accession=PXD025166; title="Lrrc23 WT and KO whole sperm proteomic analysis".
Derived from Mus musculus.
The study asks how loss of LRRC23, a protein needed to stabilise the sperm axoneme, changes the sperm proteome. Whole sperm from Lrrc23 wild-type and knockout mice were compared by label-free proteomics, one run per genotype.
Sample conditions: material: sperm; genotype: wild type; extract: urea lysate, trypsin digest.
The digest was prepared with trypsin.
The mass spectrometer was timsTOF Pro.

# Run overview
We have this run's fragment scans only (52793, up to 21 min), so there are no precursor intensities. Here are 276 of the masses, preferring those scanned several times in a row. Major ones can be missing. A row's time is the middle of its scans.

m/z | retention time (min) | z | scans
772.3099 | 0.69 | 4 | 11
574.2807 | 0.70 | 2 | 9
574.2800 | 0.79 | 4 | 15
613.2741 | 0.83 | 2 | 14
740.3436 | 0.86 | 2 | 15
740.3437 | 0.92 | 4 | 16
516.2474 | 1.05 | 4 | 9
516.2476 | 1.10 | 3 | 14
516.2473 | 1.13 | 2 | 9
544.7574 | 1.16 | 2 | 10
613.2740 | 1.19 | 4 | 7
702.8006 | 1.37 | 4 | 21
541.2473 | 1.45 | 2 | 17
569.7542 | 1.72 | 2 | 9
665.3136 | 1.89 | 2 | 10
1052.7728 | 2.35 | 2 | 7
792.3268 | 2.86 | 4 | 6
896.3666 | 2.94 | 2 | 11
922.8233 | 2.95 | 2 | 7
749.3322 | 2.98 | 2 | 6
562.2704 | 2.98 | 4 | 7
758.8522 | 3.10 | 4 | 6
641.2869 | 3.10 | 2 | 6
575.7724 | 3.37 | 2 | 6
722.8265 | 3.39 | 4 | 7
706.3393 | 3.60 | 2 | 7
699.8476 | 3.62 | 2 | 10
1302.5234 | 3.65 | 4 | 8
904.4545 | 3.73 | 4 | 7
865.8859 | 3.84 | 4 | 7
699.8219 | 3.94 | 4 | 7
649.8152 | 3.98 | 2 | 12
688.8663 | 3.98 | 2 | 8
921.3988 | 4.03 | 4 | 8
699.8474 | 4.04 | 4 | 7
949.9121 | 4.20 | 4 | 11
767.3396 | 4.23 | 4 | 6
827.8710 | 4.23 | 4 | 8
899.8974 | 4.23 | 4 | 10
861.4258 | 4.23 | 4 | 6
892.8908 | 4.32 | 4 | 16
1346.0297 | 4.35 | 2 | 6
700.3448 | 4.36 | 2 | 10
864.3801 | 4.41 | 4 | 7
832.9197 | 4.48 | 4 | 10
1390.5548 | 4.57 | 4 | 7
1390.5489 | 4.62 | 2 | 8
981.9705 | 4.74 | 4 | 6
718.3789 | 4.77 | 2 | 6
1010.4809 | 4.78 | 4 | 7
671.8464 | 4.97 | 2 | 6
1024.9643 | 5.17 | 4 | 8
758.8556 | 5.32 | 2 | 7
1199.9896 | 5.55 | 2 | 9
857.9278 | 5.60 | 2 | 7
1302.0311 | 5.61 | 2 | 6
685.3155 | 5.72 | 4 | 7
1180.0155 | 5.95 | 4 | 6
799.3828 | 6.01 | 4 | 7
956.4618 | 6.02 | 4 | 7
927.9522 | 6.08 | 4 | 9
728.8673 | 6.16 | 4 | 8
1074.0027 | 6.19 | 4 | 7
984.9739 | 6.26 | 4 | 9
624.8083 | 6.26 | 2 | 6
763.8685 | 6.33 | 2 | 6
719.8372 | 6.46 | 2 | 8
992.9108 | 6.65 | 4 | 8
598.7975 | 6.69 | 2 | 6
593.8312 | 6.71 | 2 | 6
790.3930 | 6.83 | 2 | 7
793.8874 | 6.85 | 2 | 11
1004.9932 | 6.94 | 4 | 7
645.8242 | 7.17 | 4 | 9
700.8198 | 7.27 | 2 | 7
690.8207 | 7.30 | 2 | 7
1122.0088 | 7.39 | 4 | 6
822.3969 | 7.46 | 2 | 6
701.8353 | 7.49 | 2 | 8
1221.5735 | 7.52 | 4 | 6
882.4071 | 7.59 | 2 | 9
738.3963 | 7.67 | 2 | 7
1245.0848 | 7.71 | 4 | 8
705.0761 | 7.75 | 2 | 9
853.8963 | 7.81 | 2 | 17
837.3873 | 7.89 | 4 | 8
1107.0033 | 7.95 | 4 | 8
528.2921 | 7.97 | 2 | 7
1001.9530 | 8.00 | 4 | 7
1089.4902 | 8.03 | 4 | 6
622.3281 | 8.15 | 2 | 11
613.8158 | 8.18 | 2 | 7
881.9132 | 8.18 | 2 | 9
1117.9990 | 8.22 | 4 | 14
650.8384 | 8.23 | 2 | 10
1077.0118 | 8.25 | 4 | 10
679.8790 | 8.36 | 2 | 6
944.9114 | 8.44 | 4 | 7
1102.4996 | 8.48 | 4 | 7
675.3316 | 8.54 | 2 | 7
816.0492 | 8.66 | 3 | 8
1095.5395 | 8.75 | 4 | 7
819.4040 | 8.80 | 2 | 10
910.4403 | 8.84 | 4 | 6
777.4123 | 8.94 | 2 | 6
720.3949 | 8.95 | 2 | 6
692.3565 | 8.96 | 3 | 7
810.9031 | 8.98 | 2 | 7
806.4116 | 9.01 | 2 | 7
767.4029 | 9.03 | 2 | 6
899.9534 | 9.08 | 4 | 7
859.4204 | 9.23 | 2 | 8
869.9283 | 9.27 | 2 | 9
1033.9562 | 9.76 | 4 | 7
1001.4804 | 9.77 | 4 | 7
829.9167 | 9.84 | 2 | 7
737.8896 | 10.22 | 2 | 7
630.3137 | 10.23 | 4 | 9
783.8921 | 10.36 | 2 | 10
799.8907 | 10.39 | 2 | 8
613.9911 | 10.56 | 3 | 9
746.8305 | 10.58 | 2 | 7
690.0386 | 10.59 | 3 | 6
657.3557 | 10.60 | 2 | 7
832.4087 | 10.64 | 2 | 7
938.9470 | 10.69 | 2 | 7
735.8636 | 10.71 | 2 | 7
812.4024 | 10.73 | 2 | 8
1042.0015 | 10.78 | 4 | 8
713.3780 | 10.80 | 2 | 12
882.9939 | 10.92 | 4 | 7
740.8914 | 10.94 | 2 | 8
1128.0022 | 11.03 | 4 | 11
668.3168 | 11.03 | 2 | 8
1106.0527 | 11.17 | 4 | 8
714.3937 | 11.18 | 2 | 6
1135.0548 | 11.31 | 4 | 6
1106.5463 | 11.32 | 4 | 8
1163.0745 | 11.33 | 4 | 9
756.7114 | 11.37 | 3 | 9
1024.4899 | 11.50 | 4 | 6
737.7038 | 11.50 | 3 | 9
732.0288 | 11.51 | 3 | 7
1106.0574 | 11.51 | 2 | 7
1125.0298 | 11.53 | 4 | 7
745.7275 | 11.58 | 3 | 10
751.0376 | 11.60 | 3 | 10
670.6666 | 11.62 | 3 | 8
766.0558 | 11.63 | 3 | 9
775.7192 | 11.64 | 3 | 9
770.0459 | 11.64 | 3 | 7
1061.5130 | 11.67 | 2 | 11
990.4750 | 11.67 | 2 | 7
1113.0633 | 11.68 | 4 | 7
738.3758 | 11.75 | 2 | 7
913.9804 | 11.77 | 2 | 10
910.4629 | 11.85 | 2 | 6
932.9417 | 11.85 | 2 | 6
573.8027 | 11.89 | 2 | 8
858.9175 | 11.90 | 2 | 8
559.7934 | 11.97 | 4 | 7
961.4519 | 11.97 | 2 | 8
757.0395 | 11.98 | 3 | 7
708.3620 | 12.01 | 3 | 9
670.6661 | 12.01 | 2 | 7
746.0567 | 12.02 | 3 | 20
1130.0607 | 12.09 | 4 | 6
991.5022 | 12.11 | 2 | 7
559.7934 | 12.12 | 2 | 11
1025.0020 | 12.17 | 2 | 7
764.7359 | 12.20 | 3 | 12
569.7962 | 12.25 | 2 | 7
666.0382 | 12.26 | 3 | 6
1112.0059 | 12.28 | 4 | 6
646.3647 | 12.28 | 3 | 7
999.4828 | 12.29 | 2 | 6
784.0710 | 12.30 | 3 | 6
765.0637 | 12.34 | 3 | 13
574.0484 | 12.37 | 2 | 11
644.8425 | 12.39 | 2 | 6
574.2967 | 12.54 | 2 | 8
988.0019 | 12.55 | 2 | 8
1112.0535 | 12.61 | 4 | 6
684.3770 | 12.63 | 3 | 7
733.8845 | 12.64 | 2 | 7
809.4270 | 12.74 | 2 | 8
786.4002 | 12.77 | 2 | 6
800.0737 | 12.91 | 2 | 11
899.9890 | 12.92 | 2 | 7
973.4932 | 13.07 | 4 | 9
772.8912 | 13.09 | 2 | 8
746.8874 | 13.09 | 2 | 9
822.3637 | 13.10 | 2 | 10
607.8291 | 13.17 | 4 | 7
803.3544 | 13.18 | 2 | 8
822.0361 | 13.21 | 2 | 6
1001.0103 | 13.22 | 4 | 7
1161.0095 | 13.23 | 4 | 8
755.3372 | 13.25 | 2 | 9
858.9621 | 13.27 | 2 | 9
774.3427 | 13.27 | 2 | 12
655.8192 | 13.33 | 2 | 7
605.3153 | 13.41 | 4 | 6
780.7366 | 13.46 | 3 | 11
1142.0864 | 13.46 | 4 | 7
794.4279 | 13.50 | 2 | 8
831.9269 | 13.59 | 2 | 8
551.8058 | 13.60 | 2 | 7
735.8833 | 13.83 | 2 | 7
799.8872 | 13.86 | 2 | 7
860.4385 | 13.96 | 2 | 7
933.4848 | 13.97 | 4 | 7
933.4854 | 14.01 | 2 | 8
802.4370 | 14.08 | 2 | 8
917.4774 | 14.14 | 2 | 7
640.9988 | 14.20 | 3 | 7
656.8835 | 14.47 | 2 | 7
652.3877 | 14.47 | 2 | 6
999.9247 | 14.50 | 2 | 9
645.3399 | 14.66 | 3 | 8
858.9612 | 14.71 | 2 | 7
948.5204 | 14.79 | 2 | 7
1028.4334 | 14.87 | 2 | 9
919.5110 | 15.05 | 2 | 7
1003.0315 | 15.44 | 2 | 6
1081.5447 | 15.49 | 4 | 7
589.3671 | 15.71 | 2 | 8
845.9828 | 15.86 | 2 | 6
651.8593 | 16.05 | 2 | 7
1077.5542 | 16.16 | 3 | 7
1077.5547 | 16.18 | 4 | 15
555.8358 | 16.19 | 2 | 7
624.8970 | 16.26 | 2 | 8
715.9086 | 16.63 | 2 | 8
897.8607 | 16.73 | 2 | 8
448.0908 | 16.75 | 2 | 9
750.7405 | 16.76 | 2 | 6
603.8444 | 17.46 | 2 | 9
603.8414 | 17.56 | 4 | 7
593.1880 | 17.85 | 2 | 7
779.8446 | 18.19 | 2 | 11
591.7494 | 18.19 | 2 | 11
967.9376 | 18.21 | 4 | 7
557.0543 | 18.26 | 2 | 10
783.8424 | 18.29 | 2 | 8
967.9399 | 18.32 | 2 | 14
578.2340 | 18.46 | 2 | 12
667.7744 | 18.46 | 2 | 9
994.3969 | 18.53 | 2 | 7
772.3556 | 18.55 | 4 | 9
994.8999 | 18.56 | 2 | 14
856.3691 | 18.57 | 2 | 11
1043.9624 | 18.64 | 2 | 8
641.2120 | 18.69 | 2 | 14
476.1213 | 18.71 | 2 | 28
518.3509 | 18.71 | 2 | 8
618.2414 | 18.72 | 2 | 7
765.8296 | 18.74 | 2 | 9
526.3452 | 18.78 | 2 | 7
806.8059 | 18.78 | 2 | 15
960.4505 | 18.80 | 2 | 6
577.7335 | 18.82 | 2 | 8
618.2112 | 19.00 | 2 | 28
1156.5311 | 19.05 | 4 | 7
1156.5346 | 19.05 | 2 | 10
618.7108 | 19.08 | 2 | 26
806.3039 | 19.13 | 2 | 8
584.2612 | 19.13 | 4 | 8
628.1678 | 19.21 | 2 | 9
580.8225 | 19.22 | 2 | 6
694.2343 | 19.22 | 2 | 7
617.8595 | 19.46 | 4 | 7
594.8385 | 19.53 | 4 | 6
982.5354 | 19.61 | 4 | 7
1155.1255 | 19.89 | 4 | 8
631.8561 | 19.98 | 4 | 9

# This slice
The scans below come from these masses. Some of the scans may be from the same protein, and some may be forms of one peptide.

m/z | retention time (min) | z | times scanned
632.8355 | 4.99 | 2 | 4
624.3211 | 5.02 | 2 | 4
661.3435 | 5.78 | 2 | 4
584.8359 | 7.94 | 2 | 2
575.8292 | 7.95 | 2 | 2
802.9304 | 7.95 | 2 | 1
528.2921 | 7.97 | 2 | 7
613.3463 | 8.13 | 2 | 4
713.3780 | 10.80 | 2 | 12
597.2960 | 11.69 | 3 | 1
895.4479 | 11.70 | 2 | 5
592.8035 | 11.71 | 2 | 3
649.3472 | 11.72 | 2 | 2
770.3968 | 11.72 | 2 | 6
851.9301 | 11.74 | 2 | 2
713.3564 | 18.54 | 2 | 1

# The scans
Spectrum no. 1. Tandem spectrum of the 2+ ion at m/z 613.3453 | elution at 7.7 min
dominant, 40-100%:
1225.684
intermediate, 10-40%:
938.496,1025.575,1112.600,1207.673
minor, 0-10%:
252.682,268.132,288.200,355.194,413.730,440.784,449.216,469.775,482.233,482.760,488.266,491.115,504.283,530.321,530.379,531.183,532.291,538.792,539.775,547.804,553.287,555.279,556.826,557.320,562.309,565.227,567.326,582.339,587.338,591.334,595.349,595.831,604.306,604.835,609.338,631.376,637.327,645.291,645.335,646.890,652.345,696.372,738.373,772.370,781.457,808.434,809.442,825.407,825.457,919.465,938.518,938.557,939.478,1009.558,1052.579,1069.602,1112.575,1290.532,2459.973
Assignment: LSSLH[+57.0215]TLELR, probability 0.90
Protein: Leucine-rich repeat-containing protein 23 (Lrrc23, O35125)
Labelled peaks:
288.200: y2+
469.775: y7++
482.233: internal SSLH[+57.0215]
504.283: y8-H2O++
530.321: y4+
547.804: y9-H2O++
604.835: parent-NH3++
631.376: y5+
696.372: b6+
781.457: a7+
808.434: y6-NH3+
809.442: b7+
825.457: y6+
938.496: b8+
938.557: y7+
1025.575: y8+
1112.600: y9+
1225.684: parent+

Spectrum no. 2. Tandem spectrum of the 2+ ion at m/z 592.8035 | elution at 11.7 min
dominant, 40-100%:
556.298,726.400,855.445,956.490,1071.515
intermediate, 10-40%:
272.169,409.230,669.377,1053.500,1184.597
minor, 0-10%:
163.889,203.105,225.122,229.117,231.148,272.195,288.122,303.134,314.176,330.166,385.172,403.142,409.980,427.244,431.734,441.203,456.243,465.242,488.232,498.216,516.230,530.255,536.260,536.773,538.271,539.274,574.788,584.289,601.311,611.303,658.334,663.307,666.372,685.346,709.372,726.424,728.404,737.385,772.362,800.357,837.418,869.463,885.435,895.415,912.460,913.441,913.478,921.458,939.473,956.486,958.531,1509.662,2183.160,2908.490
Assignment: IDTEGIFHPR, probability 0.99
Protein: Leucine-rich repeat-containing protein 23 (Lrrc23, O35125)
Labelled peaks:
229.117: b2+
272.169: y2+
330.166: b3+
403.142: internal DTEG
409.230: y3+
441.203: b4-H2O+
488.232: a5+
498.216: b5-H2O+
516.230: b5+
536.260: y9++
539.274: y4-NH3+
556.298: y4+
584.289: parent-NH3++
611.303: b6-H2O+
669.377: y5+
709.372: y6-NH3+
726.400: y6+
855.445: y7+
895.415: b8-H2O+
913.441: b8+
939.473: y8-NH3+
956.490: y8+
1053.500: y9-H2O+
1071.515: y9+
1184.597: parent+

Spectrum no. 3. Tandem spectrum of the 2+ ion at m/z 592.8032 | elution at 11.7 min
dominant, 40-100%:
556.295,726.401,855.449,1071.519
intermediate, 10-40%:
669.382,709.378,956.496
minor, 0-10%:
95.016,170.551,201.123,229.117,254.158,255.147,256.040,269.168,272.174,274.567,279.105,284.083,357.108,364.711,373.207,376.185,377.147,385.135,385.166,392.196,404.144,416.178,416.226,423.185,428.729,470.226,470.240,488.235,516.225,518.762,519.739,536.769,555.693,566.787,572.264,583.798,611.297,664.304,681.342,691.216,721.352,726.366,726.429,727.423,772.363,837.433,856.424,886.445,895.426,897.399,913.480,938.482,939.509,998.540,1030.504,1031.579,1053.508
The same precursor as scan 2 and at about the same time. The peaks in common include scan 2's b5+, y2+, y4+, y5+, y6+, y7+, y8+ and y9+.
Assignment: IDTEGIFHPR, probability 0.99
Protein: Leucine-rich repeat-containing protein 23 (Lrrc23, O35125)
Labelled peaks:
201.123: a2+
229.117: b2+
254.158: y2-H2O+
255.147: y2-NH3+
272.174: y2+
470.240: y8-NH3++
488.235: a5+
516.225: b5+
556.295: y4+
583.798: parent-H2O++
611.297: b6-H2O+
669.382: y5+
709.378: y6-NH3+
726.401: y6+
837.433: y7-H2O+
855.449: y7+
895.426: b8-H2O+
938.482: y8-H2O+
956.496: y8+
1053.508: y9-H2O+
1071.519: y9+

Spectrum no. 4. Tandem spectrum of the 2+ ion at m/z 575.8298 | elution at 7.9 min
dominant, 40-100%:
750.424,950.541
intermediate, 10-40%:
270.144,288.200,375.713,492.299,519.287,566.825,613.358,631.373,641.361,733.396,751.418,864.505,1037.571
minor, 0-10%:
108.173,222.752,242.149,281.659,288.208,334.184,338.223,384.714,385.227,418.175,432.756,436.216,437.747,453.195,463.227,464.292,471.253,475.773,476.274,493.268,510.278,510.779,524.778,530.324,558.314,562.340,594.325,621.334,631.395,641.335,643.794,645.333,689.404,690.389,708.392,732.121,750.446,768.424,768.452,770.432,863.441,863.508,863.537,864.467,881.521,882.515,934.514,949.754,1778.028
Relative to scan 1, this peptide measures about 75.03 Da lighter. The peaks in common include that scan's y2+ and y4+. Shifted by that mass: that scan's b6+ to 621.334, y6+ to 750.424, y7+ to 863.508, y8+ to 950.541, y9+ to 1037.571.
Assignment: LSSLHT[-18.0106]LELR, probability 0.85
Protein: Leucine-rich repeat-containing protein 23 (Lrrc23, O35125)
Labelled peaks:
270.144: b3-H2O+
288.200: y2+
334.184: internal LHT[-18.0106]
375.713: y6++
463.227: internal HT[-18.0106]LE
475.773: y8++
510.278: y9-H2O++
510.779: y9-NH3++
519.287: y9++
530.324: y4+
566.825: parent-H2O++
613.358: y5+
621.334: b6+
733.396: y6-NH3+
750.424: y6+
863.508: y7+
950.541: y8+
1037.571: y9+

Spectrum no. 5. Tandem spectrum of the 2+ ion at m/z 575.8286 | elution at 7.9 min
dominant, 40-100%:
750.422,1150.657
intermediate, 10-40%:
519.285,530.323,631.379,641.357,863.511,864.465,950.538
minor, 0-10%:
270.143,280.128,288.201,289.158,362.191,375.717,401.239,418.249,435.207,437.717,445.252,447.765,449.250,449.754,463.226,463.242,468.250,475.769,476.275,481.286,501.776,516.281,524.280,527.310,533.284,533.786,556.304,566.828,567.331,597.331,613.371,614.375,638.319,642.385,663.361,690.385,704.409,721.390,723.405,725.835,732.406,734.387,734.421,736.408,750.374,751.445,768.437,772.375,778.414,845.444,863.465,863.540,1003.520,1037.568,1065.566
The same precursor as scan 4 and at about the same time. The peaks in common include scan 4's y5+, y6+, y6++, y7+, y8+, y8++, y9+ and y9++.
Assignment: LSSLHT[-18.0106]LELR, probability 0.75
Protein: Leucine-rich repeat-containing protein 23 (Lrrc23, O35125), if the peptide is right
Labelled peaks:
270.143: b3-H2O+
288.201: y2+
375.717: y6++
401.239: b4+
463.226: internal HT[-18.0106]LE
475.769: y8++
519.285: y9++
530.323: y4+
566.828: parent-H2O++
613.371: y5+
732.406: y6-H2O+
734.421: b7+
750.422: y6+
845.444: b8-H2O+
863.465: b8+
863.511: y7+
950.538: y8+
1037.568: y9+
1150.657: parent+

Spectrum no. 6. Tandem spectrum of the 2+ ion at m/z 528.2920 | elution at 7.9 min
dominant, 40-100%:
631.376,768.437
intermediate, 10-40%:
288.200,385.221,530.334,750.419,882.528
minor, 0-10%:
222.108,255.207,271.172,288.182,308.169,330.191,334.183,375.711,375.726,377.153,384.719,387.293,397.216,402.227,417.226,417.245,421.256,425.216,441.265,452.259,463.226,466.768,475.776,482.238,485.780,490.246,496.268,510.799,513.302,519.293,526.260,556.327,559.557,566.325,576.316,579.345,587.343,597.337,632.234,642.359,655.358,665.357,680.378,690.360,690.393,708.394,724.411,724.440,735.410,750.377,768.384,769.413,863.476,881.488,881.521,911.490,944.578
Compared with scan 1, the neutral mass is about 170.11 Da lighter. The peaks in common include that scan's y2+, y4+ and y5+. Shifted by that mass, divided by the ion's charge: that scan's b6+ to 526.260 (b5+ here), b8+ to 768.384 (b7+ here), y7+ to 768.437 (y6+ here), y7++ to 384.719 (y6++ here).
Assignment: SSLHTLELR, probability 0.99
Protein: Leucine-rich repeat-containing protein 23 (Lrrc23, O35125)
Labelled peaks:
271.172: y2-NH3+
288.200: y2+
375.711: y6-H2O++
384.719: y6++
417.245: y3+
425.216: b4+
441.265: y7++
475.776: y8-H2O++
513.302: y4-NH3+
519.293: parent-H2O++
526.260: b5+
530.334: y4+
631.376: y5+
750.377: b7-H2O+
750.419: y6-H2O+
768.384: b7+
768.437: y6+
863.476: b8-H2O+
881.488: b8+
881.521: y7+

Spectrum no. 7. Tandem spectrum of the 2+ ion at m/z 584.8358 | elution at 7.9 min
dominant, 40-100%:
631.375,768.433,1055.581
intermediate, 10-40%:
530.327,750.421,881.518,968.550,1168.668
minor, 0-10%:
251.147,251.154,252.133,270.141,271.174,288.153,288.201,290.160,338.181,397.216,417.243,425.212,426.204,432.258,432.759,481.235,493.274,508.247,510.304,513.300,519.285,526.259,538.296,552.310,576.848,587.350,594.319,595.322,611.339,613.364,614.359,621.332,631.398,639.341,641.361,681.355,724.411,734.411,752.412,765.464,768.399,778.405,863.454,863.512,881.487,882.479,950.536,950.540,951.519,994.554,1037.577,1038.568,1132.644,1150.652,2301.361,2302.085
Compared with scan 1, this peptide measures about 57.02 Da lighter. The peaks in common include scan 1's y2+, y4+ and y5+. Shifted by that mass: that scan's b6+ to 639.341, y6+ to 768.433, y7+ to 881.518, y8+ to 968.550, y9+ to 1055.581.
Assignment: LSSLHTLELR, probability 0.99
Protein: Leucine-rich repeat-containing protein 23 (Lrrc23, O35125)
Labelled peaks:
251.147: internal LH
270.141: b3-H2O+
271.174: y2-NH3+
288.153: b3+
288.201: y2+
338.181: internal SLH
417.243: y3+
425.212: internal SSLH
432.258: y7-H2O++
481.235: internal HTLE
510.304: a5+
513.300: y4-NH3+
519.285: y9-H2O++
530.327: y4+
538.296: b5+
613.364: y5-H2O+
621.332: b6-H2O+
631.375: y5+
639.341: b6+
734.411: b7-H2O+
750.421: y6-H2O+
768.433: y6+
863.454: b8-H2O+
863.512: y7-H2O+
881.518: y7+
950.540: y8-H2O+
951.519: y8-NH3+
968.550: y8+
994.554: b9+
1037.577: y9-H2O+
1055.581: y9+
1168.668: parent+

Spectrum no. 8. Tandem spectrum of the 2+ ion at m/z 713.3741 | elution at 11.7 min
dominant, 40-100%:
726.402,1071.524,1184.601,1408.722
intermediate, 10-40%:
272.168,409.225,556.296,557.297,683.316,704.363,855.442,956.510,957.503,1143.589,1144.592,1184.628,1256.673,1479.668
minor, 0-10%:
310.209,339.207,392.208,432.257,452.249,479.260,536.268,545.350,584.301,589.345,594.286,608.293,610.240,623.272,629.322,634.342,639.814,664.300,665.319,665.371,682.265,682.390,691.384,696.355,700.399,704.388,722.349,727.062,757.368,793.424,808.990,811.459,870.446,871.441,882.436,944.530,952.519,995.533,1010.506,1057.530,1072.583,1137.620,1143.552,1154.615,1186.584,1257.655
Compared with scan 2, this peptide measures about 241.14 Da heavier. Shared peaks include scan 2's y2+, y3+, y4+, y6+, y7+, y8+, y9+ and y9++. Moved by the same mass: that scan's b5+ to 757.368 (b7+ here).
Assignment: QIIDTEGIFHPR, probability 0.99
Protein: Leucine-rich repeat-containing protein 23 (Lrrc23, O35125)
Labelled peaks:
272.168: y2+
392.208: y3-NH3+
409.225: y3+
452.249: b4-H2O+
536.268: y9++
556.296: y4+
584.301: y10-NH3++
683.316: b6-NH3+
704.363: parent-H2O++
726.402: y6+
757.368: b7+
855.442: y7+
870.446: b8+
956.510: y8+
1071.524: y9+
1184.601: y10+

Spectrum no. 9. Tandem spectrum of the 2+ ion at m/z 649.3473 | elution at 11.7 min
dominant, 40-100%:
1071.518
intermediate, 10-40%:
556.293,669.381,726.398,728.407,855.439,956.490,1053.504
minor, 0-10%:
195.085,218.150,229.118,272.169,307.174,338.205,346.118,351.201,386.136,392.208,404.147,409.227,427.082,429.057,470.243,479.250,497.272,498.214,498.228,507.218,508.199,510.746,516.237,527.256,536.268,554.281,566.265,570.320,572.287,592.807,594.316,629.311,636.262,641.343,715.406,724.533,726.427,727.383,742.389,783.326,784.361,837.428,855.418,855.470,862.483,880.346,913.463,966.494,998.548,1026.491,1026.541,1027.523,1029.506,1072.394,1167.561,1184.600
Against scan 2, this peptide measures about 113.09 Da heavier. Recurring here: scan 2's y3+, y4+, y5+, y6+, y7+, y8+, y9+ and y9++. Moved by the same mass: that scan's b5+ to 629.311 (b6+ here), b8+ to 1026.541 (b9+ here).
Assignment: IIDTEGIFHPR, probability 0.99
Protein: Leucine-rich repeat-containing protein 23 (Lrrc23, O35125)
Labelled peaks:
229.118: internal ID
272.169: y2+
392.208: y3-NH3+
409.227: y3+
470.243: y8-NH3++
527.256: y9-H2O++
536.268: y9++
554.281: b5-H2O+
556.293: y4+
572.287: b5+
592.807: y10++
629.311: b6+
669.381: y5+
726.398: y6+
742.389: b7+
837.428: y7-H2O+
855.439: y7+
956.490: y8+
1026.541: b9+
1053.504: y9-H2O+
1071.518: y9+
1167.561: y10-NH3+
1184.600: y10+

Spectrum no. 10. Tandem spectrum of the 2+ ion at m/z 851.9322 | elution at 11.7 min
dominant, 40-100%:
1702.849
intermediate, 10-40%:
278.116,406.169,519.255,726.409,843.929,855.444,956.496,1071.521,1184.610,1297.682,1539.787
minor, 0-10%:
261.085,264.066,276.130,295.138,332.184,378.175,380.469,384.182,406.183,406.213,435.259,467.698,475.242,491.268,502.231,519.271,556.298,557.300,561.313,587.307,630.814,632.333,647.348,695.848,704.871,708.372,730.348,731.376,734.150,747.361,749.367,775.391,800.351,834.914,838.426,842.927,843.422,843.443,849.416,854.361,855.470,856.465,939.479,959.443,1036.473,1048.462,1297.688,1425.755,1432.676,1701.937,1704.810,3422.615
Against scan 8, the neutral mass is about 277.12 Da heavier. Shared peaks include scan 8's y4+, y6+, y7+, y8+, y9+ and y10+.
Assignment: YNQIIDTEGIFHPR, probability 0.99
Protein: Leucine-rich repeat-containing protein 23 (Lrrc23, O35125)
Labelled peaks:
261.085: b2-NH3+
278.116: b2+
378.175: a3+
406.169: b3+
502.231: b4-NH3+
519.255: b4+
556.298: y4+
632.333: b5+
704.871: y12-NH3++
726.409: y6+
730.348: b6-NH3+
747.361: b6+
838.426: y7-NH3+
842.927: parent-H2O++
843.422: parent-NH3++
855.444: y7+
939.479: y8-NH3+
956.496: y8+
959.443: b8-H2O+
1071.521: y9+
1184.610: y10+
1297.688: y11+
1425.755: y12+
1539.787: y13+
1702.849: parent+

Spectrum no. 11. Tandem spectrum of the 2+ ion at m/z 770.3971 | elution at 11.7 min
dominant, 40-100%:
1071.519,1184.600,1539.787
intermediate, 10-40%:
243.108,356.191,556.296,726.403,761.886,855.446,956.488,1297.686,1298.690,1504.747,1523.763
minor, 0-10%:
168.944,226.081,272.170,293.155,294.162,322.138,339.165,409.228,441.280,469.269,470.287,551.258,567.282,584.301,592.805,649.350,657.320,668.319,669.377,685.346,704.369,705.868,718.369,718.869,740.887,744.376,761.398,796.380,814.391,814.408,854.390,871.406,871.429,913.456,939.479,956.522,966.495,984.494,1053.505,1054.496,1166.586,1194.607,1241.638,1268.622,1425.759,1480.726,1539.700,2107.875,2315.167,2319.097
Compared with scan 8, this peptide measures about 114.05 Da heavier. Recurring here: scan 8's y2+, y3+, y4+, y6+, y7+, y8+, y9+ and y10+. Moved by the same mass: scan 8's b7+ to 871.406 (b8+ here), b8+ to 984.494 (b9+ here).
Assignment: NQIIDTEGIFHPR, probability 0.99
Protein: Leucine-rich repeat-containing protein 23 (Lrrc23, O35125)
Labelled peaks:
226.081: b2-NH3+
243.108: b2+
272.170: y2+
339.165: b3-NH3+
356.191: b3+
409.228: y3+
441.280: a4+
469.269: b4+
556.296: y4+
567.282: b5-NH3+
584.301: b5+
592.805: y10++
649.350: y11++
668.319: b6-NH3+
669.377: y5+
685.346: b6+
704.369: y12-H2O++
726.403: y6+
761.398: parent-H2O++
761.886: parent-NH3++
796.380: b7-H2O+
814.391: b7+
854.390: b8-NH3+
855.446: y7+
871.406: b8+
956.488: y8+
966.495: b9-H2O+
984.494: b9+
1053.505: y9-H2O+
1054.496: y9-NH3+
1071.519: y9+
1166.586: y10-H2O+
1184.600: y10+
1268.622: b11+
1297.686: y11+
1298.690: y11+ 13C
1425.759: y12+
1539.787: parent+

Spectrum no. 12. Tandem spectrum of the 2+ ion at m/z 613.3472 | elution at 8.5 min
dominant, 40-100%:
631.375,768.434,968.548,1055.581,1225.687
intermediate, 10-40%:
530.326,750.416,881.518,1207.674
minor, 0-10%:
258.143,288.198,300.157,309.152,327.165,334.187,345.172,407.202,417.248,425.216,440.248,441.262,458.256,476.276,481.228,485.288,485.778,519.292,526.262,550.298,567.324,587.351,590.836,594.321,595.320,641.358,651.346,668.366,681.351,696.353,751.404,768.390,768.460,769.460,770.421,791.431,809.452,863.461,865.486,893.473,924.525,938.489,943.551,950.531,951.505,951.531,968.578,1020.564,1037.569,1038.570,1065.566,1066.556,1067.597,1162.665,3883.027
Same precursor as scan 1. A modification may sit on another residue here, which would move the fragments between the two sites. Shared peaks include that scan's b7+, b8+, y2+, y4+ and y5+.
Assignment: [+57.0215]-LSSLHTLELR, probability 0.85
Protein: Leucine-rich repeat-containing protein 23 (Lrrc23, O35125)
Labelled peaks:
258.143: b2+
288.198: y2+
327.165: b3-H2O+
345.172: b3+
417.248: y3+
440.248: b4-H2O+
441.262: y7++
458.256: b4+
519.292: y9-H2O++
530.326: y4+
567.324: a5+
595.320: b5+
631.375: y5+
750.416: y6-H2O+
751.404: y6-NH3+
768.434: y6+
791.431: b7-H2O+
809.452: b7+
881.518: y7+
938.489: b8+
950.531: y8-H2O+
951.531: y8-NH3+
968.548: y8+
1037.569: y9-H2O+
1055.581: y9+
1225.687: parent+

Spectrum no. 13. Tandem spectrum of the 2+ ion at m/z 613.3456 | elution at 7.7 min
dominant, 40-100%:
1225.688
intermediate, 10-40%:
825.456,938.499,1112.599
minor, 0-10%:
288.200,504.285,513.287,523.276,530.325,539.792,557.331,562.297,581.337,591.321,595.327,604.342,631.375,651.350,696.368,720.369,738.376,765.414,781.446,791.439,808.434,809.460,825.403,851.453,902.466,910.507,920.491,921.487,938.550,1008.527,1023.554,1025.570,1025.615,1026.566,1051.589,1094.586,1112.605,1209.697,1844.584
Same precursor as scan 1 and at about the same time. The peaks in common include scan 1's b8+, y2+, y4+, y5+, y6+, y7+, y8+ and y9+.
Assignment: LSSLH[+57.0215]TLELR, probability 0.90
Protein: Leucine-rich repeat-containing protein 23 (Lrrc23, O35125)
Labelled peaks:
288.200: y2+
504.285: y8-H2O++
513.287: y8++
530.325: y4+
595.327: b5+
604.342: parent-H2O++
631.375: y5+
696.368: b6+
791.439: b7-H2O+
808.434: y6-NH3+
809.460: b7+
825.456: y6+
920.491: b8-H2O+
938.499: b8+
938.550: y7+
1008.527: y8-NH3+
1025.570: y8+
1051.589: b9+
1094.586: y9-H2O+
1112.605: y9+
1225.688: parent+

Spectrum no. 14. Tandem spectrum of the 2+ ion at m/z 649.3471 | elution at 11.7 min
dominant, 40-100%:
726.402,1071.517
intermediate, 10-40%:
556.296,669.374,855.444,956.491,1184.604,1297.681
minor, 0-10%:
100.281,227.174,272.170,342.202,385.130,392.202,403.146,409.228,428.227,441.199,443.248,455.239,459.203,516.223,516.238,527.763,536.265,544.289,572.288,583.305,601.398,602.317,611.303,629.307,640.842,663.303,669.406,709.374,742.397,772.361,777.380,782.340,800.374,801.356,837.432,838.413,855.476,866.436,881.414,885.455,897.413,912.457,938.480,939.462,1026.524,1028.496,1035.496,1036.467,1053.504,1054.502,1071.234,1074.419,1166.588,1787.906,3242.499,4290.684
The same precursor as scan 9 and at about the same time. Shared peaks include that scan's y4+, y5+, y6+, y7+, y8+, y9+, y9++ and y10+.
Assignment: IIDTEGIFHPR, probability 0.99
Protein: Leucine-rich repeat-containing protein 23 (Lrrc23, O35125)
Labelled peaks:
227.174: b2+
272.170: y2+
342.202: b3+
392.202: y3-NH3+
403.146: internal DTEG
409.228: y3+
428.227: y7++
443.248: b4+
455.239: internal GIFH
536.265: y9++
556.296: y4+
572.288: b5+
611.303: b6-H2O+
629.307: b6+
669.374: y5+
709.374: y6-NH3+
726.402: y6+
742.397: b7+
837.432: y7-H2O+
838.413: y7-NH3+
855.444: y7+
938.480: y8-H2O+
939.462: y8-NH3+
956.491: y8+
1026.524: b9+
1053.504: y9-H2O+
1054.502: y9-NH3+
1071.517: y9+
1166.588: y10-H2O+
1184.604: y10+
1297.681: parent+

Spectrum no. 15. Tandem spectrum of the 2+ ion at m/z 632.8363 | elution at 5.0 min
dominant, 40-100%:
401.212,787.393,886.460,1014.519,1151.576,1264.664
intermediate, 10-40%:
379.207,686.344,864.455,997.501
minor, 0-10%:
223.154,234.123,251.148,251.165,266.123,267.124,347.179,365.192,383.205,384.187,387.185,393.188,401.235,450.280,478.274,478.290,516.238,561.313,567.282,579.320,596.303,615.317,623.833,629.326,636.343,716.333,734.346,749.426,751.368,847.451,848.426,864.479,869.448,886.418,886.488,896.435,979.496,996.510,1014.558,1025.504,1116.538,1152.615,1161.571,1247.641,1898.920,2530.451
Assignment: IHQVTGLDPER, probability 0.99
Protein: Leucine-rich repeat-containing protein 23 (Lrrc23, O35125)
Labelled peaks:
223.154: a2+
251.148: b2+
266.123: internal HQ
365.192: internal HQV
379.207: b3+
383.205: y3-H2O+
384.187: y3-NH3+
387.185: internal TGLD
401.212: y3+
450.280: a4+
478.274: b4+
516.238: y4+
561.313: b5-H2O+
567.282: y10-H2O++
579.320: b5+
623.833: parent-H2O++
629.326: y5+
636.343: b6+
686.344: y6+
749.426: b7+
787.393: y7+
864.455: b8+
886.460: y8+
996.510: y9-H2O+
997.501: y9-NH3+
1014.519: y9+
1151.576: y10+
1264.664: parent+

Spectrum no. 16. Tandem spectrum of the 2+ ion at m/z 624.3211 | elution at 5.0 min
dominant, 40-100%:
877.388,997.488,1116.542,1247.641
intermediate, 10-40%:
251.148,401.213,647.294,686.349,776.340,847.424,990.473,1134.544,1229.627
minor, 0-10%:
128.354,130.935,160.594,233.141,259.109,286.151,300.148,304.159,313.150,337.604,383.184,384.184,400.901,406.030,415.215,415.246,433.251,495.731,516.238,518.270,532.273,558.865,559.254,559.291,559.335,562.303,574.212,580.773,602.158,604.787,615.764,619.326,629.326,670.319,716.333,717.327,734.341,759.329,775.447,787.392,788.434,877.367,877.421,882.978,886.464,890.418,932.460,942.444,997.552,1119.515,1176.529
Against scan 15, the neutral mass is about 17.03 Da lighter. Shared peaks include scan 15's b2+, y3+, y4+, y5+, y6+, y7+ and y8+. Moved by the same mass: scan 15's b5+ to 562.303, b6+ to 619.326, b8+ to 847.424, y9+ to 997.488, y10+ to 1134.544.
Assignment: IHQ[-17.0265]VTGLDPER, probability 0.90
Protein: Leucine-rich repeat-containing protein 23 (Lrrc23, O35125)
Labelled peaks:
233.141: b2-H2O+
251.148: b2+
286.151: y2-H2O+
304.159: y2+
384.184: y3-NH3+
401.213: y3+
415.215: b8-H2O++
516.238: y4+
562.303: b5+
619.326: b6+
629.326: y5+
686.349: y6+
787.392: y7+
847.424: b8+
886.464: y8+
997.488: y9+
1116.542: y10-H2O+
1134.544: y10+
1247.641: parent+

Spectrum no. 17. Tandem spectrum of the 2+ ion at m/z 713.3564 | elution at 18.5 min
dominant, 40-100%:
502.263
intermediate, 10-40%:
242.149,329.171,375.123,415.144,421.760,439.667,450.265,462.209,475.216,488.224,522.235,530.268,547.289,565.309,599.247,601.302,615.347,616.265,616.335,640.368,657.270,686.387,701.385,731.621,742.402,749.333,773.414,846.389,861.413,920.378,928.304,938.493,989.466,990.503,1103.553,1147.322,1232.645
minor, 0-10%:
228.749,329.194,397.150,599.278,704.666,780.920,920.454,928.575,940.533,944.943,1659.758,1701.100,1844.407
Assignment: MNELPYLQIASF, probability 0.55
Protein: Leucine-rich repeat-containing protein 23 (Lrrc23, O35125), if the peptide is right
Labelled peaks:
488.224: b4+
547.289: y5-H2O+
565.309: y5+
861.413: b7+
938.493: y8+
989.466: b8+

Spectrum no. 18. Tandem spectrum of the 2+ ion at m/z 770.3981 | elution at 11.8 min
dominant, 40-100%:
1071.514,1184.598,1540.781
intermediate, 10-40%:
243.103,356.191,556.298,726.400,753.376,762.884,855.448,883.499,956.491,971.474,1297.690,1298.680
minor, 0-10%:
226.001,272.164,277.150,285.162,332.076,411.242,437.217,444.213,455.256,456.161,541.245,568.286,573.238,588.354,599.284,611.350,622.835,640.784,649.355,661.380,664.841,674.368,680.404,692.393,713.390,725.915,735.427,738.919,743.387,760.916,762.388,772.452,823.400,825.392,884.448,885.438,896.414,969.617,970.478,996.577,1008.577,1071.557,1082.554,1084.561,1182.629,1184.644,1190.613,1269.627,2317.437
Same precursor as scan 11 and at about the same time. Shared peaks include that scan's y4+, y6+, y7+, y8+, y9+, y10+, y11+ and y11++.
Assignment: NQIIDTEGIFHPR, probability 0.99
Protein: Leucine-rich repeat-containing protein 23 (Lrrc23, O35125)
Labelled peaks:
356.191: b3+
556.298: y4+
649.355: y11++
713.390: y12++
726.400: y6+
855.448: y7+
956.491: y8+
1071.514: y9+
1184.598: y10+
1297.690: y11+

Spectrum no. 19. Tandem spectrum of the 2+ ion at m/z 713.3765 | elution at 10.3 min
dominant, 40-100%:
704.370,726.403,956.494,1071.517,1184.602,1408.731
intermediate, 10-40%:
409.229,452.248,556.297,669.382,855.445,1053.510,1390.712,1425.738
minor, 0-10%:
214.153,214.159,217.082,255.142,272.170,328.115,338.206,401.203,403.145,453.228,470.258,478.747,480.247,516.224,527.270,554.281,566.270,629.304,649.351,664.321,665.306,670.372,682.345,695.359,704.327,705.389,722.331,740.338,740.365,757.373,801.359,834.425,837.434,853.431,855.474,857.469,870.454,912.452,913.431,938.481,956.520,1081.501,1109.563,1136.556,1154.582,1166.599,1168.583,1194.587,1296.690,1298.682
The same precursor as scan 8. The peaks in common include scan 8's y2+, y3+, y4+, y6+, y7+, y8+, y9+ and y10+.
Assignment: QIIDTEGIFHPR, probability 0.99
Protein: Leucine-rich repeat-containing protein 23 (Lrrc23, O35125)
Labelled peaks:
214.153: a2+
217.082: internal DT
255.142: y2-NH3+
272.170: y2+
338.206: b3-NH3+
401.203: internal TEGI
403.145: internal DTEG
409.229: y3+
452.248: b4-H2O+
453.228: b4-NH3+
470.258: b4+
478.747: y8++
554.281: b5-NH3+
556.297: y4+
649.351: y11++
669.382: y5+
682.345: b6-H2O+
704.370: parent-H2O++
726.403: y6+
740.338: b7-NH3+
757.373: b7+
837.434: y7-H2O+
853.431: b8-NH3+
855.445: y7+
870.454: b8+
938.481: y8-H2O+
956.494: y8+
1053.510: y9-H2O+
1071.517: y9+
1154.582: b10+
1166.599: y10-H2O+
1184.602: y10+
1425.738: parent+

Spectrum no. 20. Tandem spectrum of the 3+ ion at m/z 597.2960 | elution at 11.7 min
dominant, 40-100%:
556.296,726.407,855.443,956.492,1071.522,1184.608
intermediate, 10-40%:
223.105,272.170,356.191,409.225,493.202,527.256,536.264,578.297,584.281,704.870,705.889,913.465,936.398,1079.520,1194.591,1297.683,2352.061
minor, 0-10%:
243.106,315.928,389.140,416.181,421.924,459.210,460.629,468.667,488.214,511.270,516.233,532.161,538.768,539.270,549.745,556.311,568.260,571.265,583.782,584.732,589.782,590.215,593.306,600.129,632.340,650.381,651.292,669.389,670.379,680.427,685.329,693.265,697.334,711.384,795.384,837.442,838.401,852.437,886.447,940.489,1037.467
Compared with scan 10, the neutral mass is about 87.02 Da heavier. The peaks in common include scan 10's y4+, y6+, y7+, y8+, y9+, y10+ and y11+.
Assignment: SYNQIIDTEGIFHPR, probability 0.99
Protein: Leucine-rich repeat-containing protein 23 (Lrrc23, O35125)
Labelled peaks:
223.105: a2+
243.106: internal NQ
272.170: y2+
356.191: internal NQI
409.225: y3+
459.210: internal IDTE
493.202: b4+
527.256: y9-H2O++
536.264: y9++
539.270: y4-NH3+
556.296: y4+
669.389: y5+
704.870: y12-NH3++
726.407: y6+
837.442: y7-H2O+
855.443: y7+
956.492: y8+
1071.522: y9+
1184.608: y10+
1297.683: y11+

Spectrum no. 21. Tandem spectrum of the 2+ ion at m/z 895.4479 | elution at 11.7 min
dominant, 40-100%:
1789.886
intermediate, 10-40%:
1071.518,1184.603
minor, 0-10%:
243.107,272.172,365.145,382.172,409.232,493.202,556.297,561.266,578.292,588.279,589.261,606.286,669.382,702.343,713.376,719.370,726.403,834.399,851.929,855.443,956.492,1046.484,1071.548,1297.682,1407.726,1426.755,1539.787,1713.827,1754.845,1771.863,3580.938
Same neutral mass as scan 20, in a different charge state and at about the same time. Recurring here: that scan's y4+, y5+, y6+, y7+, y8+, y9+, y10+ and y11+.
Assignment: SYNQIIDTEGIFHPR, probability 0.99
Protein: Leucine-rich repeat-containing protein 23 (Lrrc23, O35125)
Labelled peaks:
243.107: internal NQ
272.172: y2+
365.145: b3+
409.232: y3+
493.202: b4+
556.297: y4+
578.292: a5+
588.279: b5-H2O+
589.261: b5-NH3+
606.286: b5+
669.382: y5+
702.343: b6-NH3+
713.376: y12++
719.370: b6+
726.403: y6+
834.399: b7+
851.929: y14++
855.443: y7+
956.492: y8+
1046.484: b9-H2O+
1071.518: y9+
1184.603: y10+
1297.682: y11+
1407.726: y12-H2O+
1539.787: y13+
1789.886: parent+

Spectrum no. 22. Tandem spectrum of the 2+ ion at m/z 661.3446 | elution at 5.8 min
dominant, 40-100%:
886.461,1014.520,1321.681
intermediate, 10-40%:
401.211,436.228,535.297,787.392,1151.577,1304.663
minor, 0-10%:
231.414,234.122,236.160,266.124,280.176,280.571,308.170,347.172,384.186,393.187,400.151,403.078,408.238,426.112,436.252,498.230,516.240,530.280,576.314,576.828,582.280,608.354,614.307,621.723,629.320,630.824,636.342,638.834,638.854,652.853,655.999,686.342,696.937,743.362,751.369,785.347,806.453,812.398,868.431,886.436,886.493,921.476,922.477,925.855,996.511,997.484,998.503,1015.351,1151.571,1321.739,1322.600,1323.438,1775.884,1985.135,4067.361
Compared with scan 15, the neutral mass is about 57.02 Da heavier. The peaks in common include that scan's y3+, y4+, y5+, y6+, y7+, y8+, y9+ and y10+. Shifted by that mass: scan 15's b2+ to 308.170, b3+ to 436.228, b4+ to 535.297, b5+ to 636.342, b7+ to 806.453.
Assignment: [+57.0215]-IHQVTGLDPER, probability 0.80
Protein: Leucine-rich repeat-containing protein 23 (Lrrc23, O35125), if the peptide is right
Labelled peaks:
266.124: internal HQ
280.176: a2+
308.170: b2+
384.186: y3-NH3+
401.211: y3+
408.238: a3+
436.228: b3+
498.230: y4-H2O+
516.240: y4+
535.297: b4+
608.354: a5+
629.320: y5+
636.342: b5+
686.342: y6+
787.392: y7+
806.453: b7+
886.461: y8+
921.476: b8+
996.511: y9-H2O+
997.484: y9-NH3+
1014.520: y9+
1151.577: y10+
1321.681: parent+

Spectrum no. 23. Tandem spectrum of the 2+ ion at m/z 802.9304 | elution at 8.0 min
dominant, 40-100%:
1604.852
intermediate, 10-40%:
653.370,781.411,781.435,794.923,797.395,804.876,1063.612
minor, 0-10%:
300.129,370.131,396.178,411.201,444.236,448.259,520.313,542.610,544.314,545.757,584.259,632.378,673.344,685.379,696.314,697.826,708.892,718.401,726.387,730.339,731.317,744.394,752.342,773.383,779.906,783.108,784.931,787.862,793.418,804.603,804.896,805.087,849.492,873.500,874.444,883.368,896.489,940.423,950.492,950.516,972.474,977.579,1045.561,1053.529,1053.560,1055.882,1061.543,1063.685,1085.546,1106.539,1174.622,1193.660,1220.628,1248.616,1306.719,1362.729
Assignment: GNQLESTK[+57.0215]GIYLPK, probability 0.40
Protein: Leucine-rich repeat-containing protein 23 (Lrrc23, O35125), if the peptide is right
Labelled peaks:
300.129: b3+
520.313: y4+
653.370: y11++
708.892: y12-NH3++
730.339: b7+
972.474: b9+
1063.612: y9+
1085.546: b10+
1220.628: a11+
1248.616: b11+
1604.852: parent+

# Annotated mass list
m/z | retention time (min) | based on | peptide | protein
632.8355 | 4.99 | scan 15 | IHQVTGLDPER | Lrrc23
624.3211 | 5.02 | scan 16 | IHQ[-17.0265]VTGLDPER | Lrrc23
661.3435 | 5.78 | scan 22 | [+57.0215]-IHQVTGLDPER (uncertain) | Lrrc23, if the peptide is right
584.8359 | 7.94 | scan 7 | LSSLHTLELR | Lrrc23
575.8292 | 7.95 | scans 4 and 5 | LSSLHT[-18.0106]LELR | Lrrc23
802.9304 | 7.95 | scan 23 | GNQLESTK[+57.0215]GIYLPK (only a guess) | Lrrc23, if the peptide is right
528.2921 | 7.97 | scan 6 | SSLHTLELR | Lrrc23
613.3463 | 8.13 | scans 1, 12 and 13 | LSSLH[+57.0215]TLELR | Lrrc23
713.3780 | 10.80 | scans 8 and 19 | QIIDTEGIFHPR | Lrrc23
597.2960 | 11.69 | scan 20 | SYNQIIDTEGIFHPR | Lrrc23
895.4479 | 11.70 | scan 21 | SYNQIIDTEGIFHPR | Lrrc23
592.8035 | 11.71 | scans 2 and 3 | IDTEGIFHPR | Lrrc23
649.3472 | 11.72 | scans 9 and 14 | IIDTEGIFHPR | Lrrc23
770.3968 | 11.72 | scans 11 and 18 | NQIIDTEGIFHPR | Lrrc23
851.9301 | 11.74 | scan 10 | YNQIIDTEGIFHPR | Lrrc23
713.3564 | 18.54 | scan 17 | MNELPYLQIASF (uncertain) | Lrrc23, if the peptide is right

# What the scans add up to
- Scans 1, 2, 3, 4, 6, 7, 8, 9, 10, 11, 12, 13, 14, 15, 16, 18, 19, 20 and 21: 9 peptides of Leucine-rich repeat-containing protein 23 (Lrrc23, O35125). These scans cover residues 139-153 and 164-184 of its 340 residues. Scans 5, 17, 22 and 23 may belong here too.